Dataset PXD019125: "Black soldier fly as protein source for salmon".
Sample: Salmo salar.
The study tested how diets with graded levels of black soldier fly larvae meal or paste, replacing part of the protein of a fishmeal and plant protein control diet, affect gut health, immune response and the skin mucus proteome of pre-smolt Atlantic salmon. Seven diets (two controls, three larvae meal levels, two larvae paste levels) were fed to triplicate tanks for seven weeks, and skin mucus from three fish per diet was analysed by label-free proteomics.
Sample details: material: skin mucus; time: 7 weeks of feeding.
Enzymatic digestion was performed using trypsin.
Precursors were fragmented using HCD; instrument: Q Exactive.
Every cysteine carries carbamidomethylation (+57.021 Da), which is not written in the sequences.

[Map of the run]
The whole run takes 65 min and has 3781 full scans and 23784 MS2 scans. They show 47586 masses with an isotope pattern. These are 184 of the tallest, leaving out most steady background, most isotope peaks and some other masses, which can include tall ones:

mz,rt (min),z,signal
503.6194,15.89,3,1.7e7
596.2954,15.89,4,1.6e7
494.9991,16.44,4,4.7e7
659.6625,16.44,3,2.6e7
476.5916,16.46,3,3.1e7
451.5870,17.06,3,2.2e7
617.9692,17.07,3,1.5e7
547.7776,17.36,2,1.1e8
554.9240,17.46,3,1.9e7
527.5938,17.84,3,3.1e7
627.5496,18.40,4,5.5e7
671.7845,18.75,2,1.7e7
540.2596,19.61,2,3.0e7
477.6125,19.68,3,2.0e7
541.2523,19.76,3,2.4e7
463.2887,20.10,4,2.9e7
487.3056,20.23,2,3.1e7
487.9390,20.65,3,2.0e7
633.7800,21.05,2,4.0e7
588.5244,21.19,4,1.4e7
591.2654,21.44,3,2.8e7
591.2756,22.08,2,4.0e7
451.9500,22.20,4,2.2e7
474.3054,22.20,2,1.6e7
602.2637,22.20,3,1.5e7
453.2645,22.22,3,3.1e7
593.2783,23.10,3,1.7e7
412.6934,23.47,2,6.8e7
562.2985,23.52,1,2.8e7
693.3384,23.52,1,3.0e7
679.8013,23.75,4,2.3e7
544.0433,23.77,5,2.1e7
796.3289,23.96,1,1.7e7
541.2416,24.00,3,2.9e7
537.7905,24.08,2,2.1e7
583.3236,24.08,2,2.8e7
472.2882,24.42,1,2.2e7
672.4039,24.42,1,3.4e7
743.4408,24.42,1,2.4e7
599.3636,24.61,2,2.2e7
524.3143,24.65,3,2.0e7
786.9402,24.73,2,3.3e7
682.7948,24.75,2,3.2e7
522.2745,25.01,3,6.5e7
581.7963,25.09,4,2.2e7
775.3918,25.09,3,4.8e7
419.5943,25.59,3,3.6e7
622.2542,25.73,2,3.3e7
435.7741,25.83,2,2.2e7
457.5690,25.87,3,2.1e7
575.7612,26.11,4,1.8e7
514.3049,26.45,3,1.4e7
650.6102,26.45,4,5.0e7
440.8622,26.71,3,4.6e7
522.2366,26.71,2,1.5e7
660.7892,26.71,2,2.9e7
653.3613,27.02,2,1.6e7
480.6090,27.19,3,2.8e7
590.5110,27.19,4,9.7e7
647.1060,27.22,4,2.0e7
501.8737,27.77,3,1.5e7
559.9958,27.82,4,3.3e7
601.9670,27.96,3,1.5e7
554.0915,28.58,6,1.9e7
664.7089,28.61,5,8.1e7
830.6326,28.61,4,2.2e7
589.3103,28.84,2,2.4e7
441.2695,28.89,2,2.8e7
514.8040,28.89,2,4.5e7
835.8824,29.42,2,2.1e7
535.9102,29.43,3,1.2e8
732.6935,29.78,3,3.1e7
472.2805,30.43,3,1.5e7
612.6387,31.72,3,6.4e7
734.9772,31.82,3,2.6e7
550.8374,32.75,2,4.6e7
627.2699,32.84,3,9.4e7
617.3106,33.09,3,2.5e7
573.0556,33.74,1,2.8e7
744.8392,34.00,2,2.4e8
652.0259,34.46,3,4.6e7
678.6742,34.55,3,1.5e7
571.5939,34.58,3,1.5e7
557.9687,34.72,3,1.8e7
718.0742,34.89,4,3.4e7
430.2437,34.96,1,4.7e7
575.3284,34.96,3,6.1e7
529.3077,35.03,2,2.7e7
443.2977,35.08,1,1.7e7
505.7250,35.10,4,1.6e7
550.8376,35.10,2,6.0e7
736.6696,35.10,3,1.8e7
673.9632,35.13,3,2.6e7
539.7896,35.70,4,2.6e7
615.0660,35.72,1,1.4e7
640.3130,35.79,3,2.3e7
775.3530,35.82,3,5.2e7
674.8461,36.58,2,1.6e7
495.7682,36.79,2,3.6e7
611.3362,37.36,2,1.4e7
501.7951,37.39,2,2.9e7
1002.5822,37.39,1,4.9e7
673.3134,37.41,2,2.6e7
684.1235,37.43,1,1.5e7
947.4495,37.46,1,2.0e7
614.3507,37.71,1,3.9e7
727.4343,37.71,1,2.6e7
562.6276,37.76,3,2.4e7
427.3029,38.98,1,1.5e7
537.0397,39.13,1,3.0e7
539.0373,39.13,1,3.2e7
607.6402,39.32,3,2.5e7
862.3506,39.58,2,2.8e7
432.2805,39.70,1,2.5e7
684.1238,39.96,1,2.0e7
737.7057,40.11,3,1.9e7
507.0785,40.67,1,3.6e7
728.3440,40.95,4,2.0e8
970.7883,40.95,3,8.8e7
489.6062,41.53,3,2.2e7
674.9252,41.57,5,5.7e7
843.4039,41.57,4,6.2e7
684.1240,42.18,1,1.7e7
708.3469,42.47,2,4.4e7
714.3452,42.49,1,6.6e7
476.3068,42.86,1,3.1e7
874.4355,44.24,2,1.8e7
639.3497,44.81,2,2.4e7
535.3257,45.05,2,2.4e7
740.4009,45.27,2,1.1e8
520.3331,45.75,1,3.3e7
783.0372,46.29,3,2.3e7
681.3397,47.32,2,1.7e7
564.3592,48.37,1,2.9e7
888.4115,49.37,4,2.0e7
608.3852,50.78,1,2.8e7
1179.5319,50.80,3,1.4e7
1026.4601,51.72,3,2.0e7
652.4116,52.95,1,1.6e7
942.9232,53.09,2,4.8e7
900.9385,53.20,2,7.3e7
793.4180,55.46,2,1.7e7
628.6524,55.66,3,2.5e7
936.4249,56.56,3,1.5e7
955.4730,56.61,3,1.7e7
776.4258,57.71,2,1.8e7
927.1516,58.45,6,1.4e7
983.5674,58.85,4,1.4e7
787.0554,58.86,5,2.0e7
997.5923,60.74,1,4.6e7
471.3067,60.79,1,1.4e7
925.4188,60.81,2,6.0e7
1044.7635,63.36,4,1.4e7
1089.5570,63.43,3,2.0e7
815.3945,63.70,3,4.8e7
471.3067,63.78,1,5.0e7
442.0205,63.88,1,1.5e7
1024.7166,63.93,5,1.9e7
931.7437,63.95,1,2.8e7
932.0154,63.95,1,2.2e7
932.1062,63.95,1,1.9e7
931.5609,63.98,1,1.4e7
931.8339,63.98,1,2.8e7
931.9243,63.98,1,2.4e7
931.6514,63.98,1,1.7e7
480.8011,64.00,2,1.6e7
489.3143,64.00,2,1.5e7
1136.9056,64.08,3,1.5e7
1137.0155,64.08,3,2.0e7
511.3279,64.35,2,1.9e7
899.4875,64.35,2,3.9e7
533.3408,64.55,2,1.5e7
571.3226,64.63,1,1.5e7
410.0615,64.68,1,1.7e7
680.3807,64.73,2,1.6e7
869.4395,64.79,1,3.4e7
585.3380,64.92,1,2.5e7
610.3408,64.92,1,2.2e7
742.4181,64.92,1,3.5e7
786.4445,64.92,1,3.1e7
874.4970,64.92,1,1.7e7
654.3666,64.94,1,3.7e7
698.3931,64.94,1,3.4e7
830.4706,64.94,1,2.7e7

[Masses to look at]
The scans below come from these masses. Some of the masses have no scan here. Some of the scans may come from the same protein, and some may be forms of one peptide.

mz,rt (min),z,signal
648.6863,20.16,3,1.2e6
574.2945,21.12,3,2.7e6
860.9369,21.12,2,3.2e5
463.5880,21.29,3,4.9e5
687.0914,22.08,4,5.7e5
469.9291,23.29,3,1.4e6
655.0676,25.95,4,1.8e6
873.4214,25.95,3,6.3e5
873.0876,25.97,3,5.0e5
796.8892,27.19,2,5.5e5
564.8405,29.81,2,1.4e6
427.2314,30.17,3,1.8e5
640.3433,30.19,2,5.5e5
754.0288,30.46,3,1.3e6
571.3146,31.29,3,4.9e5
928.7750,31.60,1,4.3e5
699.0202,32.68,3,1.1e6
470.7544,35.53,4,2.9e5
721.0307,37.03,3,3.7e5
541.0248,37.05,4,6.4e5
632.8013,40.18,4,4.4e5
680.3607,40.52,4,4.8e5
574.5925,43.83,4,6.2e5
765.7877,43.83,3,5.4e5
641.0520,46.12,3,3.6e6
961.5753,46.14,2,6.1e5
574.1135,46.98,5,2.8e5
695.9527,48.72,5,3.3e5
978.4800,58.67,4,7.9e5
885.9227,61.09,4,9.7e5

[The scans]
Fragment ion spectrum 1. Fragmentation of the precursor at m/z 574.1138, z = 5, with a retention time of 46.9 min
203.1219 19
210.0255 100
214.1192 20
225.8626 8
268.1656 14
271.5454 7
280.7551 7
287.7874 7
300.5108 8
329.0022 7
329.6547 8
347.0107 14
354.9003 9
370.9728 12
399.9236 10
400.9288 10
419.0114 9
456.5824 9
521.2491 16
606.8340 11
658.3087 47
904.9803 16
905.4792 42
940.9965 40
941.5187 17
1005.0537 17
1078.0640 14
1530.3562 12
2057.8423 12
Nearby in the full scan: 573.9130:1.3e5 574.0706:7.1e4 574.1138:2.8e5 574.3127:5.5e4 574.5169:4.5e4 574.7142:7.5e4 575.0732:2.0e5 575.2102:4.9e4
Marked peaks: y4 521.2491, y5 658.3087, y5 2+ 329.6547, y15 2+ 904.9803, y18 2+ 1078.0640, b2 214.1192, int PAV 268.1656, y15 2+ 13C 905.4792
Candidates:
1. NVVMPAVFKAPIRPDIVNFVHTNMR with an M+1 precursor - tentative
2. NVVMPAVFKAPIRPDIVN[Deamidated]FVHTNMR - speculative
Either deamidation, or the instrument picked a heavier isotope.
Protein: Ribosomal protein L4-b (rpl-4b, B5DGC4), if the peptide is right

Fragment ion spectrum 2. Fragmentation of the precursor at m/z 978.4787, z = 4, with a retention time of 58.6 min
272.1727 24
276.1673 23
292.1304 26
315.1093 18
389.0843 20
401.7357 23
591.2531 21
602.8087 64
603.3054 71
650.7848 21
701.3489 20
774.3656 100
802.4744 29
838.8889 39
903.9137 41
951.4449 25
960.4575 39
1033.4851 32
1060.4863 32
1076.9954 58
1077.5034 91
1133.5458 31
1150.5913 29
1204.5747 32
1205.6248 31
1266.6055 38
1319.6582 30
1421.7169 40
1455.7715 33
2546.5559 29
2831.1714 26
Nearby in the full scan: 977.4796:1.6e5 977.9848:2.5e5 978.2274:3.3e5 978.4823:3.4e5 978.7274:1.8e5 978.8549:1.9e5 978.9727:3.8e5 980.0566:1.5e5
Marked peaks: y2 272.1727, y6 802.4744, y6 2+ 401.7357, y10 2+ 602.8087, y11 1319.6582, y13 2+ 774.3656, y14 2+ 838.8889, y17 2+ 1033.4851, y18 2+ 1076.9954, y19 2+ 1133.5458, y16-NH3 2+ 951.4449, int SGF 292.1304, y10 2+ 13C 603.3054, y18 2+ 13C 1077.5034
Candidates:
1. AVSGFYTSNAAGKEFLLSFLEEPMDTEGDVQFRPR with an M+2 precursor - good
Protein: 26S proteasome non-ATPase regulatory subunit 3 (psd3, B5DGU9)

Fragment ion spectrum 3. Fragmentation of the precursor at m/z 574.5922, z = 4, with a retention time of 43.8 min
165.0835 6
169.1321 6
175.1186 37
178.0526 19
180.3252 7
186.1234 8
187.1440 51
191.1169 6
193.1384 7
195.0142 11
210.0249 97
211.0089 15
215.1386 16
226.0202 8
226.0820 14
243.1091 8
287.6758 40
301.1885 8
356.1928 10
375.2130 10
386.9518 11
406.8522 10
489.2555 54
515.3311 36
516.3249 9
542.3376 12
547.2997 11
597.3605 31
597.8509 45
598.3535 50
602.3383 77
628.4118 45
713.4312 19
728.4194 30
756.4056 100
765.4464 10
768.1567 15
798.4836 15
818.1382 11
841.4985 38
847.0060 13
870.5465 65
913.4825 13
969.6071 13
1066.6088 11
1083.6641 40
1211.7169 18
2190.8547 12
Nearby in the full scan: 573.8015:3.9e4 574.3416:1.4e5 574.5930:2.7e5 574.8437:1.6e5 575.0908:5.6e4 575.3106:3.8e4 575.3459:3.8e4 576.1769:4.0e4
Marked peaks: y1 175.1186, y4 515.3311, y5 628.4118, y7 870.5465, y8 969.6071, y9 1083.6641, y9 2+ 542.3376, y10 1211.7169, y12 2+ 713.4312, y14 2+ 798.4836, y15 2+ 847.0060, b3 375.2130, b4 489.2555, b5 602.3383, b7 756.4056, y10-NH3 2+ 597.8509, b10-NH3 1066.6088, a2 191.1169, a7 728.4194, parent 3+ 765.4464, int IT-CO 187.1440, int IT 215.1386, int QN 243.1091, int LQN 356.1928, y10-NH3 2+ 13C 598.3535
Candidates:
1. AFRNIPGITLQNVNKLNLLR with an M+1 precursor - firm
Protein: Ribosomal protein L4-b (rpl-4b, B5DGC4)

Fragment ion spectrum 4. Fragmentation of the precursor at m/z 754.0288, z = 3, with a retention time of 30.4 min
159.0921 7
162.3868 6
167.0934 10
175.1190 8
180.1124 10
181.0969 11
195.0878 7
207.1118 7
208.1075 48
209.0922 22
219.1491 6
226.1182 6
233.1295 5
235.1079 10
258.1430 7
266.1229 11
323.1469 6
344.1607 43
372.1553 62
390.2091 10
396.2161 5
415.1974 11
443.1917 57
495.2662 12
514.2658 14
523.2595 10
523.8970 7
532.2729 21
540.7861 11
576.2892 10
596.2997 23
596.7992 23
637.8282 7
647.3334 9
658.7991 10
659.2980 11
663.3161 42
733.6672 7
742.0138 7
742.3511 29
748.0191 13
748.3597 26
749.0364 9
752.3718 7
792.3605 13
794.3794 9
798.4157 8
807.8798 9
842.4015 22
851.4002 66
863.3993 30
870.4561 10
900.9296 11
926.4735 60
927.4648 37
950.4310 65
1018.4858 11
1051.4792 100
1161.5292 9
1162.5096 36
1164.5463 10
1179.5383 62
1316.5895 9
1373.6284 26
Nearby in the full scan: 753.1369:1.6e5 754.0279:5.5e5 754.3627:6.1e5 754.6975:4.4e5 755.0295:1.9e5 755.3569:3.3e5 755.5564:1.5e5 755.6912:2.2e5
Marked peaks: y1 175.1190, y4 390.2091, y5 576.2892, y6 663.3161, y7 792.3605, y8 863.3993, y9 950.4310, y10 1051.4792, y11 1179.5383, y12 1316.5895, y12 2+ 658.7991, y13 1373.6284, y16 2+ 807.8798, y17 2+ 851.4002, y18 2+ 900.9296, b2 226.1182, y11-H2O 1161.5292, y11-NH3 1162.5096, y17-H2O 2+ 842.4015, b2-H2O 208.1075, b2-NH3 209.0922, b3-NH3 372.1553, b4-NH3 443.1917, b8-H2O 798.4157, b10-H2O 926.4735, b10-NH3 927.4648, b11-H2O 2+ 532.2729, b12-H2O 2+ 596.2997, parent-H2O 3+ 748.0191, parent-NH3 3+ 748.3597, int GH-CO 167.0934, int GH 195.0878, int YA-CO 207.1118, int YA 235.1079, int AVS 258.1430, int HQ 266.1229, int GHQ 323.1469, imm. W 159.0921, b12-H2O 2+ 13C 596.7992, y12 2+ 13C 659.2980
Candidates:
1. QPYAVSGLAGHQTSAESWGTGR - firm
Protein: Ribosomal protein L4-b (rpl-4b, B5DGC4)

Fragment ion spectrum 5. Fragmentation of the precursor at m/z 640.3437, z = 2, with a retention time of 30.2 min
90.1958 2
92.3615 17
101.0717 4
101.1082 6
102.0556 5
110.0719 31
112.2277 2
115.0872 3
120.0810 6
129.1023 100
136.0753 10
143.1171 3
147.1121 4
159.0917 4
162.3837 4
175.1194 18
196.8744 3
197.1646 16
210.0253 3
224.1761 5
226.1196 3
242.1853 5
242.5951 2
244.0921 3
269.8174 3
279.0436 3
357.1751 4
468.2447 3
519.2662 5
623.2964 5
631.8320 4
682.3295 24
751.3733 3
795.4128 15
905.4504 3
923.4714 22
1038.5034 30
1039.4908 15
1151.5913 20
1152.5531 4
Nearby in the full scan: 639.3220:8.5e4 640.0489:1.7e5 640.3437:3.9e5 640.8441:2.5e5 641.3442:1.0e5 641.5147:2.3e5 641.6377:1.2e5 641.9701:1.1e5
Marked peaks: y1 175.1194, y4 519.2662, y5 682.3295, y6 795.4128, y7 923.4714, y8 1038.5034, y9 1151.5913, b2 242.1853, b2-H2O 224.1761, b4-NH3 468.2447, a1 101.1082, parent-NH3 2+ 631.8320, int DQ 244.0921, int LDQ 357.1751, imm. Q 101.0717, imm. Y 136.0753, imm. W 159.0917
Candidates:
1. KLDQLYGTWR - firm
Protein: Ribosomal protein L4-b (rpl-4b, B5DGC4)

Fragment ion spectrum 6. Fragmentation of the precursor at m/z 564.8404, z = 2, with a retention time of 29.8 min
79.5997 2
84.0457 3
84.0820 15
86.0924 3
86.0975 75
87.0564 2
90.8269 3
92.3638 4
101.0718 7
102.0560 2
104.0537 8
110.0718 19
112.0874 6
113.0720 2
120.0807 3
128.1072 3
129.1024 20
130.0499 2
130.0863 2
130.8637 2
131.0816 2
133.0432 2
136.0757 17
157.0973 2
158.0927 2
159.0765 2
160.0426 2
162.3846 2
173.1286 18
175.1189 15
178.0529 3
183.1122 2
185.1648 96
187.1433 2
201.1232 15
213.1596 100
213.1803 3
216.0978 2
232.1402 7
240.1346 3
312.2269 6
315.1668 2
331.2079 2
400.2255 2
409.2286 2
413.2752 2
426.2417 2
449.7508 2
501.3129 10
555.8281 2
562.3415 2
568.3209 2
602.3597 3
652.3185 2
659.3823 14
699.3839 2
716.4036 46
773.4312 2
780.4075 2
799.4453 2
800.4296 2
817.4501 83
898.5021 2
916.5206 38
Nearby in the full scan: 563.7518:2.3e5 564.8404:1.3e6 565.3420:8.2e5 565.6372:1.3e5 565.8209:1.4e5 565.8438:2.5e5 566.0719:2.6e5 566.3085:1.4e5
Marked peaks: y1 175.1189, y2 232.1402, y3 331.2079, y5 501.3129, y6 602.3597, y7 659.3823, y8 716.4036, y9 817.4501, y9 2+ 409.2286, y10 916.5206, b2 213.1596, b3 312.2269, b4 413.2752, y1-NH3 158.0927, y8-NH3 699.3839, y9-H2O 799.4453, y9-NH3 800.4296, y9-H2O 2+ 400.2255, y10-H2O 898.5021, a2 185.1648, int VG-CO 129.1024, int TG-CO 131.0816, int VG 157.0973, int TG 159.0765, int VT-CO 173.1286, int VT-H2O 183.1122, int VT 201.1232, int TGG 216.0978, int VTGG 315.1668, imm. L/I 86.0975, imm. R-NH3 112.0874
Candidates:
1. VLVTGGTGLVGR - firm
Protein: GDP-L-fucose synthase (LOC106564818, A0A1S3L6X3)

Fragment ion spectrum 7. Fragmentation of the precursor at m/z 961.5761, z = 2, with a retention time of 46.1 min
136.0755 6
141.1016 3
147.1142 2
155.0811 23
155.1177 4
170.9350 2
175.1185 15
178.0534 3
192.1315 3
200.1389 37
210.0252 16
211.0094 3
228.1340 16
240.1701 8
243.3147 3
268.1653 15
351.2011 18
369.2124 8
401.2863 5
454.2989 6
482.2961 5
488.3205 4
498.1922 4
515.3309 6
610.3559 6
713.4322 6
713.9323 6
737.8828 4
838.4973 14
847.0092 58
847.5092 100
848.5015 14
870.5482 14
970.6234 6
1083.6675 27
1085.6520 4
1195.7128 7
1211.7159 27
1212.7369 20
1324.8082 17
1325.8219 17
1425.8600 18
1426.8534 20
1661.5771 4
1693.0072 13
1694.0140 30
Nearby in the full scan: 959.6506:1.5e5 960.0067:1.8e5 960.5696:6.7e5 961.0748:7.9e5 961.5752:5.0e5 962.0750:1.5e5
Marked peaks: y1 175.1185, y3 401.2863, y4 515.3309, y7 870.5482, y9 1083.6675, y10 1211.7159, y11 1324.8082, y12 1425.8600, y12 2+ 713.4322, y15 1693.0072, y15 2+ 847.0092, b2 228.1340, y15-NH3 2+ 838.4973, a2 200.1389, int PG 155.0811, int IPG 268.1653, int PGIT 369.2124, int LNLL 454.2989, int PGITL 482.2961, int PGITLQ 610.3559, y12 2+ 13C 713.9323, y15 2+ 13C 847.5092, y11 13C 1325.8219, y12 13C 1426.8534, y15 13C 1694.0140
Candidates:
1. NIPGITLQNVNKLNLLR with an M+2 precursor - firm
Protein: Ribosomal protein L4-b (rpl-4b, B5DGC4)

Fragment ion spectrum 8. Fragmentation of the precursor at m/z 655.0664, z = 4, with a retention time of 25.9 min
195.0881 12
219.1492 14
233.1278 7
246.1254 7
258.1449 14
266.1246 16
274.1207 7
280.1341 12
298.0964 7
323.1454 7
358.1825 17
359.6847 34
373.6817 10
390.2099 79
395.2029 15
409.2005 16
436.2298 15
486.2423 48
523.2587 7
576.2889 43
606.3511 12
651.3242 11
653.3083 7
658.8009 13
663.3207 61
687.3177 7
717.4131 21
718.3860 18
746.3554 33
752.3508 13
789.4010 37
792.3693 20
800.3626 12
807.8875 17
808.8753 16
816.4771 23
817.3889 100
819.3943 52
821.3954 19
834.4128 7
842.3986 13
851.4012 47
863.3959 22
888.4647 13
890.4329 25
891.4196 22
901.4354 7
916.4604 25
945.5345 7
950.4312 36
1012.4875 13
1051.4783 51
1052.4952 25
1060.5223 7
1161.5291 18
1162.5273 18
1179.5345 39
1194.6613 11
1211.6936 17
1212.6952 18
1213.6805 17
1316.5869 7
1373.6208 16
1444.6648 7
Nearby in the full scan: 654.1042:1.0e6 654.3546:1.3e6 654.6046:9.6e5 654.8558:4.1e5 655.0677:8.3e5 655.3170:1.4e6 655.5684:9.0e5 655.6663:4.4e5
Relative to scan 4, the neutral mass is about 357.17 Da heavier. Shared peaks include that scan's y9, y10, y11, y12, y12 2+, y13, y16 2+ and y17 2+.
Marked peaks: y4 390.2099, y5 576.2889, y6 663.3207, y7 792.3693, y8 863.3959, y9 950.4312, y10 1051.4783, y11 1179.5345, y12 1316.5869, y12 2+ 658.8009, y13 1373.6208, y13 2+ 687.3177, y14 1444.6648, y16 2+ 807.8875, y17 2+ 851.4012, b3 358.1825, b4 486.2423, b6 746.3554, b6 2+ 373.6817, b7 817.3889, b7 2+ 409.2005, b8 916.4604, b10 1060.5223, b13 2+ 651.3242, b16 2+ 834.4128, y5-NH3 2+ 280.1341, y11-H2O 1161.5291, y11-NH3 1162.5273, y17-H2O 2+ 842.3986, b7-NH3 800.3626, b20-H2O 2+ 1012.4875, a7 789.4010, a8 888.4647, int GH 195.0881, int SW-CO 246.1254, int AVS 258.1449, int HQ 266.1246, int SW 274.1207, int GHQ 323.1454
Candidates:
1. NSRQPYAVSGLAGHQTSAESWGTGR - firm
Protein: Ribosomal protein L4-b (rpl-4b, B5DGC4)

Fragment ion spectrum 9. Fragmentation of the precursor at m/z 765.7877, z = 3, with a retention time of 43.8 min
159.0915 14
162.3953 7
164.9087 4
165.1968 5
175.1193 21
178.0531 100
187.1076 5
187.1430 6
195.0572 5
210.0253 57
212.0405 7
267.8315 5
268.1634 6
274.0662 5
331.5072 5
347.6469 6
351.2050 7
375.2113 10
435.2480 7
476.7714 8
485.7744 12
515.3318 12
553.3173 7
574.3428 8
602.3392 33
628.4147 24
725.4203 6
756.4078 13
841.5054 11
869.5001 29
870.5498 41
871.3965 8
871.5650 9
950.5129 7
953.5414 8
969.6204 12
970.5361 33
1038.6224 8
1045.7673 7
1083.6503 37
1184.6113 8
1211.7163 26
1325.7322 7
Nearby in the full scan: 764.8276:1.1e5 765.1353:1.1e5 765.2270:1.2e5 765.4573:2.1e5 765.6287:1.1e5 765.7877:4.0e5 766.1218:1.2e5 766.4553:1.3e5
Marked peaks: y1 175.1193, y4 515.3318, y5 628.4147, y7 870.5498, y8 969.6204, y10 1211.7163, y18 2+ 1038.6224, b3 375.2113, b5 602.3392, b7 756.4078, b8 869.5001, b8 2+ 435.2480, b9 970.5361, b9 2+ 485.7744, b10 1083.6503, b12 1325.7322, b9-H2O 2+ 476.7714, a5 574.3428, a8 841.5054, int IPG 268.1634
Candidates:
1. AFRNIPGITLQNVNKLNLLR with an M+1 precursor - firm
Protein: Ribosomal protein L4-b (rpl-4b, B5DGC4)

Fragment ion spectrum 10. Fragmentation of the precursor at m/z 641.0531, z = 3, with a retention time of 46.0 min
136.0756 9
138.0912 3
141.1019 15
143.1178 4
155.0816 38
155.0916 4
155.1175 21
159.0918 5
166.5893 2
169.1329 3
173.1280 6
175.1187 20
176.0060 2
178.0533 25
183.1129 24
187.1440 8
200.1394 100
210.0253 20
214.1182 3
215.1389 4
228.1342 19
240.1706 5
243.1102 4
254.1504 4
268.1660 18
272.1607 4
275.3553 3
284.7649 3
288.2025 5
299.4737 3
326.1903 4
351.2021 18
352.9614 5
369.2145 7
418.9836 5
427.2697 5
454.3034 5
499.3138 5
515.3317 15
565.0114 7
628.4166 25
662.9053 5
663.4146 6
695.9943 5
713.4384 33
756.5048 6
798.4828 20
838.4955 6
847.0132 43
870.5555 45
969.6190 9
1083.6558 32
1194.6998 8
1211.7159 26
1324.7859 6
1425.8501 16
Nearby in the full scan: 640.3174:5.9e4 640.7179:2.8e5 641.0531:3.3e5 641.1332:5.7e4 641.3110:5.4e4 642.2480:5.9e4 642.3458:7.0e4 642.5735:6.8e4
Marked peaks: y1 175.1187, y2 288.2025, y4 515.3317, y5 628.4166, y6 756.5048, y7 870.5555, y8 969.6190, y9 1083.6558, y10 1211.7159, y11 1324.7859, y11 2+ 662.9053, y12 1425.8501, y12 2+ 713.4384, y14 2+ 798.4828, y15 2+ 847.0132, y15 3+ 565.0114, b2 228.1342, y7-NH3 2+ 427.2697, y10-NH3 1194.6998, y15-NH3 2+ 838.4955, a2 200.1394, int PG 155.0816, int IT-CO 187.1440, int NV 214.1182, int IT 215.1389, int QN 243.1102, int GIT-H2O 254.1504, int IPG 268.1660, int GIT 272.1607, int PGIT 369.2145, int LNLL 454.3034
Candidates:
1. NIPGITLQNVNKLNLLR with an M+1 precursor - firm
Protein: Ribosomal protein L4-b (rpl-4b, B5DGC4)

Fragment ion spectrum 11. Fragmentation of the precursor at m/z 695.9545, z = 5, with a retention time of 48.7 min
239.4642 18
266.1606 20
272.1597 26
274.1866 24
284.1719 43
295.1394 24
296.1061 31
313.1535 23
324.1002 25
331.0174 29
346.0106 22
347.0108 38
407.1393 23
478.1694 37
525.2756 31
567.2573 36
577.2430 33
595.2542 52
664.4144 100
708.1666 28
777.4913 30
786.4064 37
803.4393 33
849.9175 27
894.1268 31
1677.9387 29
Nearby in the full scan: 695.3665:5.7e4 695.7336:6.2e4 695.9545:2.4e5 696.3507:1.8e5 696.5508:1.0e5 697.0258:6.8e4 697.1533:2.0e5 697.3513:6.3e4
Marked peaks: y2 284.1719, y6 664.4144, y7 777.4913, b2 324.1002, b5 595.2542, y2-H2O 266.1606, b3-H2O 407.1393, b5-H2O 577.2430, a2 296.1061, a5 567.2573, int TAV 272.1597
Candidates:
1. CYTAVIPTNVFGPHDNFNIEDGHVLPGLIHK with an M+1 precursor - tentative
Protein: GDP-L-fucose synthase (LOC106564818, A0A1S3L6X3), if the peptide is right

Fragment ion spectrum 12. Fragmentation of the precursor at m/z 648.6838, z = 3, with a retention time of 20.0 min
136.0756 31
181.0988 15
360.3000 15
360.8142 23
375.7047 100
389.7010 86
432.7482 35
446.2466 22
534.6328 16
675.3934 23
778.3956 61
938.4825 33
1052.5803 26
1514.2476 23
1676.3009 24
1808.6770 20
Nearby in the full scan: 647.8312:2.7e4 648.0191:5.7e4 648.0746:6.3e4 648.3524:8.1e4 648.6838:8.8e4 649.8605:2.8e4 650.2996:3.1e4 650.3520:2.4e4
Marked peaks: nothing assigned
Candidates: unassigned

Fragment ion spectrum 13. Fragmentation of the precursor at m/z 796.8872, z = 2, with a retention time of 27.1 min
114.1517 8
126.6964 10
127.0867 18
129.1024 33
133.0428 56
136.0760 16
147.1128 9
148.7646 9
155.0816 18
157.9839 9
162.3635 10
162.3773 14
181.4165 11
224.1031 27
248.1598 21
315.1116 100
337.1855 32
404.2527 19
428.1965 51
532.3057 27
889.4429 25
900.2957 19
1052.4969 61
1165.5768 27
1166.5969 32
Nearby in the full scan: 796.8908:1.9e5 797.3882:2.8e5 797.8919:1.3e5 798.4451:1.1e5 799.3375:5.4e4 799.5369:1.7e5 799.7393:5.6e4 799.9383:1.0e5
Marked peaks: y1 147.1128, y2 248.1598, y4 404.2527, y5 532.3057, y8 889.4429, y9 1052.4969, y10 1165.5768, b2 155.0816, b3 315.1116, b4 428.1965, y1-H2O 129.1024, a2 127.0867, imm. C(cam) 133.0428, imm. Y 136.0760
Candidates:
1. GPCIIYNQDQGVTK - firm
Protein: Ribosomal protein L4-b (rpl-4b, B5DGC4)

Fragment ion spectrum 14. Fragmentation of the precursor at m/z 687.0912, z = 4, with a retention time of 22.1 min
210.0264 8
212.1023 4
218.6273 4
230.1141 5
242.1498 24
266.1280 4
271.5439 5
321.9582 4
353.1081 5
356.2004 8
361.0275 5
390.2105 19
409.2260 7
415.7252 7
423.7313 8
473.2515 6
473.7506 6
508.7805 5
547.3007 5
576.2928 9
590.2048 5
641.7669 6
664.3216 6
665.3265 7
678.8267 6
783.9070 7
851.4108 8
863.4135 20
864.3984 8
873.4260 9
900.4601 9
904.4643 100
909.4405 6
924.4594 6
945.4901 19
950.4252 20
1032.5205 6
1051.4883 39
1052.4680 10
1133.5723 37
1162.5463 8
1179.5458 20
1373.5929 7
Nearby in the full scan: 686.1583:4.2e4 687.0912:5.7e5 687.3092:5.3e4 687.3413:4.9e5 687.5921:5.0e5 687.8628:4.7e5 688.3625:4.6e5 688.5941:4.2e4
Relative to scan 8, this peptide measures about 128.10 Da heavier. The peaks in common include scan 8's y4, y5, y8, y9, y10, y11, y13 and y17 2+. Moved by the same mass, divided by the ion's charge: scan 8's b7 to 945.4901 (b8 here), b7 2+ to 473.2515 (b8 2+ here).
Marked peaks: y4 390.2105, y5 576.2928, y8 863.4135, y9 950.4252, y10 1051.4883, y11 1179.5458, y13 1373.5929, y17 2+ 851.4108, b6 2+ 356.2004, b8 945.4901, b8 2+ 473.2515, b15 2+ 783.9070, int GLA 242.1498, int AGH 266.1280, b8 2+ 13C 473.7506
Candidates:
1. KNSRQPYAVSGLAGHQTSAESWGTGR - good
Protein: Ribosomal protein L4-b (rpl-4b, B5DGC4)

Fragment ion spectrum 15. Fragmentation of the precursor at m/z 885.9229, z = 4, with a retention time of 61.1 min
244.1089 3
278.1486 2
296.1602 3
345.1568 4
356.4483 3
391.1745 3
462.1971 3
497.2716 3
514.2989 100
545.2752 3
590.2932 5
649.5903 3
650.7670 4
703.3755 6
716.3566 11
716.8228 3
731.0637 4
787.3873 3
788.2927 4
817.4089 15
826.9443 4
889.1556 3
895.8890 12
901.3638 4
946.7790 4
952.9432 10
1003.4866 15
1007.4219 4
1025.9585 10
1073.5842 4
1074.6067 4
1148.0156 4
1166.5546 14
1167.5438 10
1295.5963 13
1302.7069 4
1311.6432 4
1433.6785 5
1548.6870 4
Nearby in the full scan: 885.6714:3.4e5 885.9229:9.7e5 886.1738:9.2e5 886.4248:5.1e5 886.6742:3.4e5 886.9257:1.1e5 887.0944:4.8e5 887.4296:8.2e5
Marked peaks: y4 514.2989, y6 716.3566, y7 817.4089, y8 1003.4866, y9 1166.5546, y10 1295.5963, y11 2+ 716.8228, y14 2+ 895.8890, y16 2+ 1025.9585, b6 703.3755, y4-NH3 497.2716, y25-NH3 2+ 1548.6870, int GW 244.1089, int PPT-H2O 278.1486, int PPT 296.1602, int TGW 345.1568, int GWF 391.1745, int QGFE 462.1971
Candidates:
1. IKQGFEPPTFTGWFLGWDHEYWTSDPLER with an M+1 precursor - good
Protein: Gelsolin (LOC106563231, A0A1S3KZK5)

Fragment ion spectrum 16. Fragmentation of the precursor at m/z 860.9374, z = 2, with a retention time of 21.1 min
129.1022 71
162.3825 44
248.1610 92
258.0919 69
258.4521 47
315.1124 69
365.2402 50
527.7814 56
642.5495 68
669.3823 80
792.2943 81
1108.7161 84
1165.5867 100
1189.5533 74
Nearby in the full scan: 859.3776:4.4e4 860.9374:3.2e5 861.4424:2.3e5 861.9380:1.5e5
Marked peaks: y2 248.1610, y10 1165.5867, b6 669.3823, b10 1189.5533, y1-H2O 129.1022, int GPC 315.1124
Candidates:
1. KGPCIIYNQDQGVTK - good
Protein: Ribosomal protein L4-b (rpl-4b, B5DGC4)

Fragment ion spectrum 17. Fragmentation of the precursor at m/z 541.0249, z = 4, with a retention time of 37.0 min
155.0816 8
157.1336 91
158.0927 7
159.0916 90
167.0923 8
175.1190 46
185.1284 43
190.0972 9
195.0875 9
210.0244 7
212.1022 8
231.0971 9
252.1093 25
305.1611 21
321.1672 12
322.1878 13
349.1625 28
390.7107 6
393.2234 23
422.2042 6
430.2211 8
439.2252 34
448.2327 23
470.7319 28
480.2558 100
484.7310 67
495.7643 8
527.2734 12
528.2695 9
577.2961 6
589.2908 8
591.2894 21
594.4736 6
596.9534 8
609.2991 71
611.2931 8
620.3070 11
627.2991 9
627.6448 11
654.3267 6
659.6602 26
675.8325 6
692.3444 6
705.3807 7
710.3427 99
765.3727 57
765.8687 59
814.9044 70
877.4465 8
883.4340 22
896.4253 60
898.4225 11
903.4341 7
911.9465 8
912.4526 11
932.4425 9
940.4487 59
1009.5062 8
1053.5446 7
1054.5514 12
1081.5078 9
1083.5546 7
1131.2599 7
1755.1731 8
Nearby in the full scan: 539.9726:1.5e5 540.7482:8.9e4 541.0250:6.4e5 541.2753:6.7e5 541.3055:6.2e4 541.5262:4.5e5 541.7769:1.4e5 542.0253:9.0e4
Marked peaks: y1 175.1190, y2 322.1878, y3 393.2234, y4 480.2558, y5 609.2991, y6 710.3427, y7 896.4253, y8 1009.5062, y12 2+ 765.3727, y13 2+ 814.9044, y14 2+ 883.4340, y14 3+ 589.2908, y15 2+ 911.9465, y16 2+ 940.4487, y16 3+ 627.2991, y16 4+ 470.7319, y17 3+ 659.6602, b2 185.1284, y1-NH3 158.0927, y2-NH3 305.1611, y5-H2O 591.2894, y6-H2O 692.3444, y15-NH3 2+ 903.4341, a2 157.1336, int PG 155.0816, int GH-CO 167.0923, int GH 195.0875, int PGG 212.1022, int TE 231.0971, int GGH 252.1093, int PGGH 349.1625, int PGGHV 448.2327, imm. W 159.0916, y12 2+ 13C 765.8687, y15 2+ 13C 912.4526
Candidates:
1. LAPGGHVGRFCIWTESAFR - firm
Protein: Ribosomal protein L4-b (rpl-4b, B5DGC4)

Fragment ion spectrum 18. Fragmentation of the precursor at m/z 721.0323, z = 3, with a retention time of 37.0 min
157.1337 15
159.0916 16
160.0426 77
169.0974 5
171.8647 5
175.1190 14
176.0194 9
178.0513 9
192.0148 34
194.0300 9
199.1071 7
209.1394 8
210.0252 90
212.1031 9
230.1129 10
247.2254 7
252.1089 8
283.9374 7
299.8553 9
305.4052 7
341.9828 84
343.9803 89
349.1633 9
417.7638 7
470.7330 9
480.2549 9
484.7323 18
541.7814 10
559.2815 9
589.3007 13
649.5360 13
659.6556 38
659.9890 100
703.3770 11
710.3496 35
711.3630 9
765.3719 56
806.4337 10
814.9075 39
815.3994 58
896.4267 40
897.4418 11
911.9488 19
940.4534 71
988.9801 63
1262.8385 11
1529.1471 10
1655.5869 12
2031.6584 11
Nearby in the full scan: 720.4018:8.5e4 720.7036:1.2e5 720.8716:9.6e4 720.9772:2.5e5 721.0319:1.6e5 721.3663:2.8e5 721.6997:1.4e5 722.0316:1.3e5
The same neutral mass as scan 17, at another charge and at about the same time. The peaks in common include that scan's y4, y6, y7, y12 2+, y13 2+, y15 2+, y16 2+ and y17 3+.
Marked peaks: y1 175.1190, y4 480.2549, y6 710.3496, y7 896.4267, y12 2+ 765.3719, y13 2+ 814.9075, y15 2+ 911.9488, y16 2+ 940.4534, y17 2+ 988.9801, y17 3+ 659.6556, a2 157.1337, int PGG 212.1031, int GGH 252.1089, int PGGH 349.1633, imm. W 159.0916
Candidates:
1. LAPGGHVGRFCIWTESAFR - firm
Protein: Ribosomal protein L4-b (rpl-4b, B5DGC4)

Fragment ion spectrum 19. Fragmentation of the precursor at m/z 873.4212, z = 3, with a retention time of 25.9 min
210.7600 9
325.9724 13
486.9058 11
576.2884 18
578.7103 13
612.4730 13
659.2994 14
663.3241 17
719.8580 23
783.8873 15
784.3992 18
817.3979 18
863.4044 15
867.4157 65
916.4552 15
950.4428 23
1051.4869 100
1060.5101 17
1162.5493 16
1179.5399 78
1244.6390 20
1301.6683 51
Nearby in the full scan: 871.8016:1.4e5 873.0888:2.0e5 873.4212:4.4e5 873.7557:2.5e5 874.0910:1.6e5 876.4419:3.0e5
Marked peaks: y5 576.2884, y6 663.3241, y8 863.4044, y9 950.4428, y10 1051.4869, y11 1179.5399, b7 817.3979, b8 916.4552, b10 1060.5101, b12 1244.6390, b13 1301.6683, b14 2+ 719.8580, b15 2+ 783.8873, parent-NH3 3+ 867.4157
Candidates:
1. NSRQPYAVSGLAGHQTSAESWGTGR with an M+1 precursor - good
Protein: Ribosomal protein L4-b (rpl-4b, B5DGC4)

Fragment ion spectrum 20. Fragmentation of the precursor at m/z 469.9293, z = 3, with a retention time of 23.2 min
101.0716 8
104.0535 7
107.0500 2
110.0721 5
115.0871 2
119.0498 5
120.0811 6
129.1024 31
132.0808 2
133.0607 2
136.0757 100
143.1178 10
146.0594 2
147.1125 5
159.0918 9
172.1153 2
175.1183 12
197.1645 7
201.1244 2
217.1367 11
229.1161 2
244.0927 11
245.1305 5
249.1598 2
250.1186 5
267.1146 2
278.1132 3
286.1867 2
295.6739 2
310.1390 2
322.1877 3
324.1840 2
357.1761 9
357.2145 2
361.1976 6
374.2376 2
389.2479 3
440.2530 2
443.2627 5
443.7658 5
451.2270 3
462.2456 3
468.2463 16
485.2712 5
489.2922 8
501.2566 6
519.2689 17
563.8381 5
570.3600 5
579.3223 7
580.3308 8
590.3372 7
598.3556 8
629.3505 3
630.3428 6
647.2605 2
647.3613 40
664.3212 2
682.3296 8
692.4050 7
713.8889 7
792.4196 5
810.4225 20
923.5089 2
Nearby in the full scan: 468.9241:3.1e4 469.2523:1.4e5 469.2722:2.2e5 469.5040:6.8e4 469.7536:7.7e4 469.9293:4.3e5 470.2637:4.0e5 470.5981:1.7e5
Compared with scan 5, the neutral mass is about 128.09 Da heavier. Moved by the same mass: that scan's y4 to 647.3613 (y5 here), y5 to 810.4225 (y6 here), y6 to 923.5089 (y7 here).
Marked peaks: y1 147.1125, y3 489.2922, y4 590.3372, y4 2+ 295.6739, y5 647.3613, y5 2+ 324.1840, y6 810.4225, y7 923.5089, b3 357.2145, b4 485.2712, b5 598.3556, y1-H2O 129.1024, y2-NH3 286.1867, y5-H2O 629.3505, y6-H2O 792.4196, b4-NH3 468.2463, a5 570.3600, int LD-CO 201.1244, int LD 229.1161, int DQ 244.0927, int LDQ 357.1761, int GTWR 501.2566, imm. Q 101.0716, imm. Y 136.0757, imm. W 159.0918
Candidates:
1. KLDQLYGTWRK - firm
Protein: Ribosomal protein L4-b (rpl-4b, B5DGC4)

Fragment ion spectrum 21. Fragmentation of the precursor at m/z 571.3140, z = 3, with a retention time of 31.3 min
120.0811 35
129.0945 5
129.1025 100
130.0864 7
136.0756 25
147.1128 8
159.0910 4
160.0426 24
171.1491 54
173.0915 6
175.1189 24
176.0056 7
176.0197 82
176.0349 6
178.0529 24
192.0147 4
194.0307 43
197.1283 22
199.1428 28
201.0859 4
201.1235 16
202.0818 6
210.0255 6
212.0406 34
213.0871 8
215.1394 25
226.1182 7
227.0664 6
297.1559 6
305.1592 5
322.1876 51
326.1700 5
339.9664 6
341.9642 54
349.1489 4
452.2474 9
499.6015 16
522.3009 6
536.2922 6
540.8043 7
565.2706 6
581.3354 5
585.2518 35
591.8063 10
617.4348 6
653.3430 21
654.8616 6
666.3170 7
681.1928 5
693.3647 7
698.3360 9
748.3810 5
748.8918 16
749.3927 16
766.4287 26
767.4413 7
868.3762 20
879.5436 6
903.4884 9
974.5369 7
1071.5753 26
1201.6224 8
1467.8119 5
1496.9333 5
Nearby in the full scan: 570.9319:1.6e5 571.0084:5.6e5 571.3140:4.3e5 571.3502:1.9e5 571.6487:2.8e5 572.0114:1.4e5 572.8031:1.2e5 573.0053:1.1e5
Marked peaks: y1 175.1189, y2 322.1876, y4 522.3009, y5 653.3430, y6 766.4287, y7 903.4884, y7 2+ 452.2474, y9 1071.5753, y9 2+ 536.2922, y12 2+ 693.3647, b2 199.1428, y2-NH3 305.1592, y10-H2O 2+ 591.8063, y13-NH3 2+ 748.8918, a2 171.1491, imm. F 120.0811, y13-NH3 2+ 13C 749.3927
Candidates:
1. VVQGKEPAHLMSLFR - firm
Protein: Gelsolin (LOC106563231, A0A1S3KZK5)

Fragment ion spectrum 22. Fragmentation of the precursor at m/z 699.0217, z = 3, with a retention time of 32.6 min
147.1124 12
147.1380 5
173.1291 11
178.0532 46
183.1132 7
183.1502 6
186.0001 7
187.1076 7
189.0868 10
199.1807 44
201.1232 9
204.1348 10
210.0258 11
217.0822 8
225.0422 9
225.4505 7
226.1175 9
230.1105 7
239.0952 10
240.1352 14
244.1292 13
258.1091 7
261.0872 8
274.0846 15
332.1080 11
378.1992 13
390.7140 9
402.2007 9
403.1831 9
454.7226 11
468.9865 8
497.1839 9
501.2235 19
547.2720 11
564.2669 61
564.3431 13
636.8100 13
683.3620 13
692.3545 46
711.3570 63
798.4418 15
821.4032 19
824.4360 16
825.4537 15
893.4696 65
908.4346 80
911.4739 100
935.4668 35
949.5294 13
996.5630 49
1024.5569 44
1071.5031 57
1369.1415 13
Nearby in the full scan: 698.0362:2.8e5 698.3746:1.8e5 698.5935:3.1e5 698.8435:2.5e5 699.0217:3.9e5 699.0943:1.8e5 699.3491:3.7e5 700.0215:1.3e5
Marked peaks: y1 147.1124, y2 204.1348, y4 378.1992, y6 564.2669, y7 692.3545, y8 821.4032, y9 908.4346, y9 2+ 454.7226, y10 1071.5031, b2 274.0846, b4 501.2235, b6 711.3570, b7 824.4360, b8 911.4739, b9 1024.5569, y2-NH3 187.1076, y8-H2O 2+ 402.2007, b8-H2O 893.4696, a6 683.3620, a9 996.5630, int IS-CO 173.1291, int IS-H2O 183.1132, int SE-CO 189.0868, int IS 201.1232, int SE 217.0822
Candidates:
1. [Acetyl]-ACARPLISIYSEKGESSGK - firm
Protein: Ribosomal protein L4-b (rpl-4b, B5DGC4)

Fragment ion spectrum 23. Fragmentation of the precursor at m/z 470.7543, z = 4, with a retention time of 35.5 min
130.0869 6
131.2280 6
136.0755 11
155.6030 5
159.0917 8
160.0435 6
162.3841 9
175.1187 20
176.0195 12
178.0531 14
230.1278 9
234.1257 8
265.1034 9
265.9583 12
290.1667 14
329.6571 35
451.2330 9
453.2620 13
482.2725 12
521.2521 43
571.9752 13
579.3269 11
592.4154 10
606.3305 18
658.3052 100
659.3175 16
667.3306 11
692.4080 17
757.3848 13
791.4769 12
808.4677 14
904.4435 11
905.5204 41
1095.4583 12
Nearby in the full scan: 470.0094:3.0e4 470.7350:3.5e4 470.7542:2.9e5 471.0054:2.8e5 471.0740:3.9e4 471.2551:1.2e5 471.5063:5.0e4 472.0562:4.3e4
Marked peaks: y1 175.1187, y4 521.2521, y5 658.3052, y5 2+ 329.6571, y6 757.3848, y7 904.4435, int IRPD 482.2725, int PIRPD 579.3269, int PIRPDI 692.4080
Candidates:
1. APIRPDIVNFVHTNMR - good
Protein: Ribosomal protein L4-b (rpl-4b, B5DGC4)

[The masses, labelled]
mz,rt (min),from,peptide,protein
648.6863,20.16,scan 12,unassigned,-
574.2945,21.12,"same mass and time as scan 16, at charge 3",KGPCIIYNQDQGVTK,rpl-4b
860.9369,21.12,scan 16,KGPCIIYNQDQGVTK,rpl-4b
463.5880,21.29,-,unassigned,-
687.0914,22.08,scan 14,KNSRQPYAVSGLAGHQTSAESWGTGR,rpl-4b
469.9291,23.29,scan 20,KLDQLYGTWRK,rpl-4b
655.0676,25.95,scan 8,NSRQPYAVSGLAGHQTSAESWGTGR,rpl-4b
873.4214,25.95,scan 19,NSRQPYAVSGLAGHQTSAESWGTGR with an M+1 precursor,rpl-4b
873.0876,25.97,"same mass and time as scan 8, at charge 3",NSRQPYAVSGLAGHQTSAESWGTGR,rpl-4b
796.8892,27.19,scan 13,GPCIIYNQDQGVTK,rpl-4b
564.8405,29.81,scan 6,VLVTGGTGLVGR,GDP-L-fucose synthase (A0A1S3L6X3)
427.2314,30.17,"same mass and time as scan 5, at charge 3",KLDQLYGTWR,rpl-4b
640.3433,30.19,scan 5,KLDQLYGTWR,rpl-4b
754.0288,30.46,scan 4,QPYAVSGLAGHQTSAESWGTGR,rpl-4b
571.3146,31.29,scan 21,VVQGKEPAHLMSLFR,Gelsolin (A0A1S3KZK5)
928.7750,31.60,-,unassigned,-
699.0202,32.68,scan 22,[Acetyl]-ACARPLISIYSEKGESSGK,rpl-4b
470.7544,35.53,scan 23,APIRPDIVNFVHTNMR,rpl-4b
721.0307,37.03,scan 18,LAPGGHVGRFCIWTESAFR,rpl-4b
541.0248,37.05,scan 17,LAPGGHVGRFCIWTESAFR,rpl-4b
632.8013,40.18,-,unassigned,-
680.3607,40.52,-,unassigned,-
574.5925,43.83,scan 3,AFRNIPGITLQNVNKLNLLR with an M+1 precursor,rpl-4b
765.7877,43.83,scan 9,AFRNIPGITLQNVNKLNLLR with an M+1 precursor,rpl-4b
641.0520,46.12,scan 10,NIPGITLQNVNKLNLLR with an M+1 precursor,rpl-4b
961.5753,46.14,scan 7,NIPGITLQNVNKLNLLR with an M+2 precursor,rpl-4b
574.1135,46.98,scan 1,NVVMPAVFKAPIRPDIVNFVHTNMR with an M+1 precursor (uncertain),"rpl-4b, if the peptide is right"
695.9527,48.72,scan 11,CYTAVIPTNVFGPHDNFNIEDGHVLPGLIHK with an M+1 precursor (uncertain),"GDP-L-fucose synthase (A0A1S3L6X3), if the peptide is right"
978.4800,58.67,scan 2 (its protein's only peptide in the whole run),AVSGFYTSNAAGKEFLLSFLEEPMDTEGDVQFRPR with an M+2 precursor,psd3 (rests on one peptide)
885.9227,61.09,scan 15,IKQGFEPPTFTGWFLGWDHEYWTSDPLER with an M+1 precursor,Gelsolin (A0A1S3KZK5)

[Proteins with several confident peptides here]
- Scans 3, 4, 5, 7, 8, 9, 10, 13, 14, 16, 17, 18, 19, 20, 22 and 23: 12 peptides of Ribosomal protein L4-b (rpl-4b, B5DGC4). These scans cover residues 2-20, 30-71 and 205-269 of its 388 residues. Scan 1 may belong here too.
- Scans 15 and 21: 2 peptides of Gelsolin (LOC106563231, A0A1S3KZK5). These scans cover residues 483-497 and 705-733 of its 740 residues.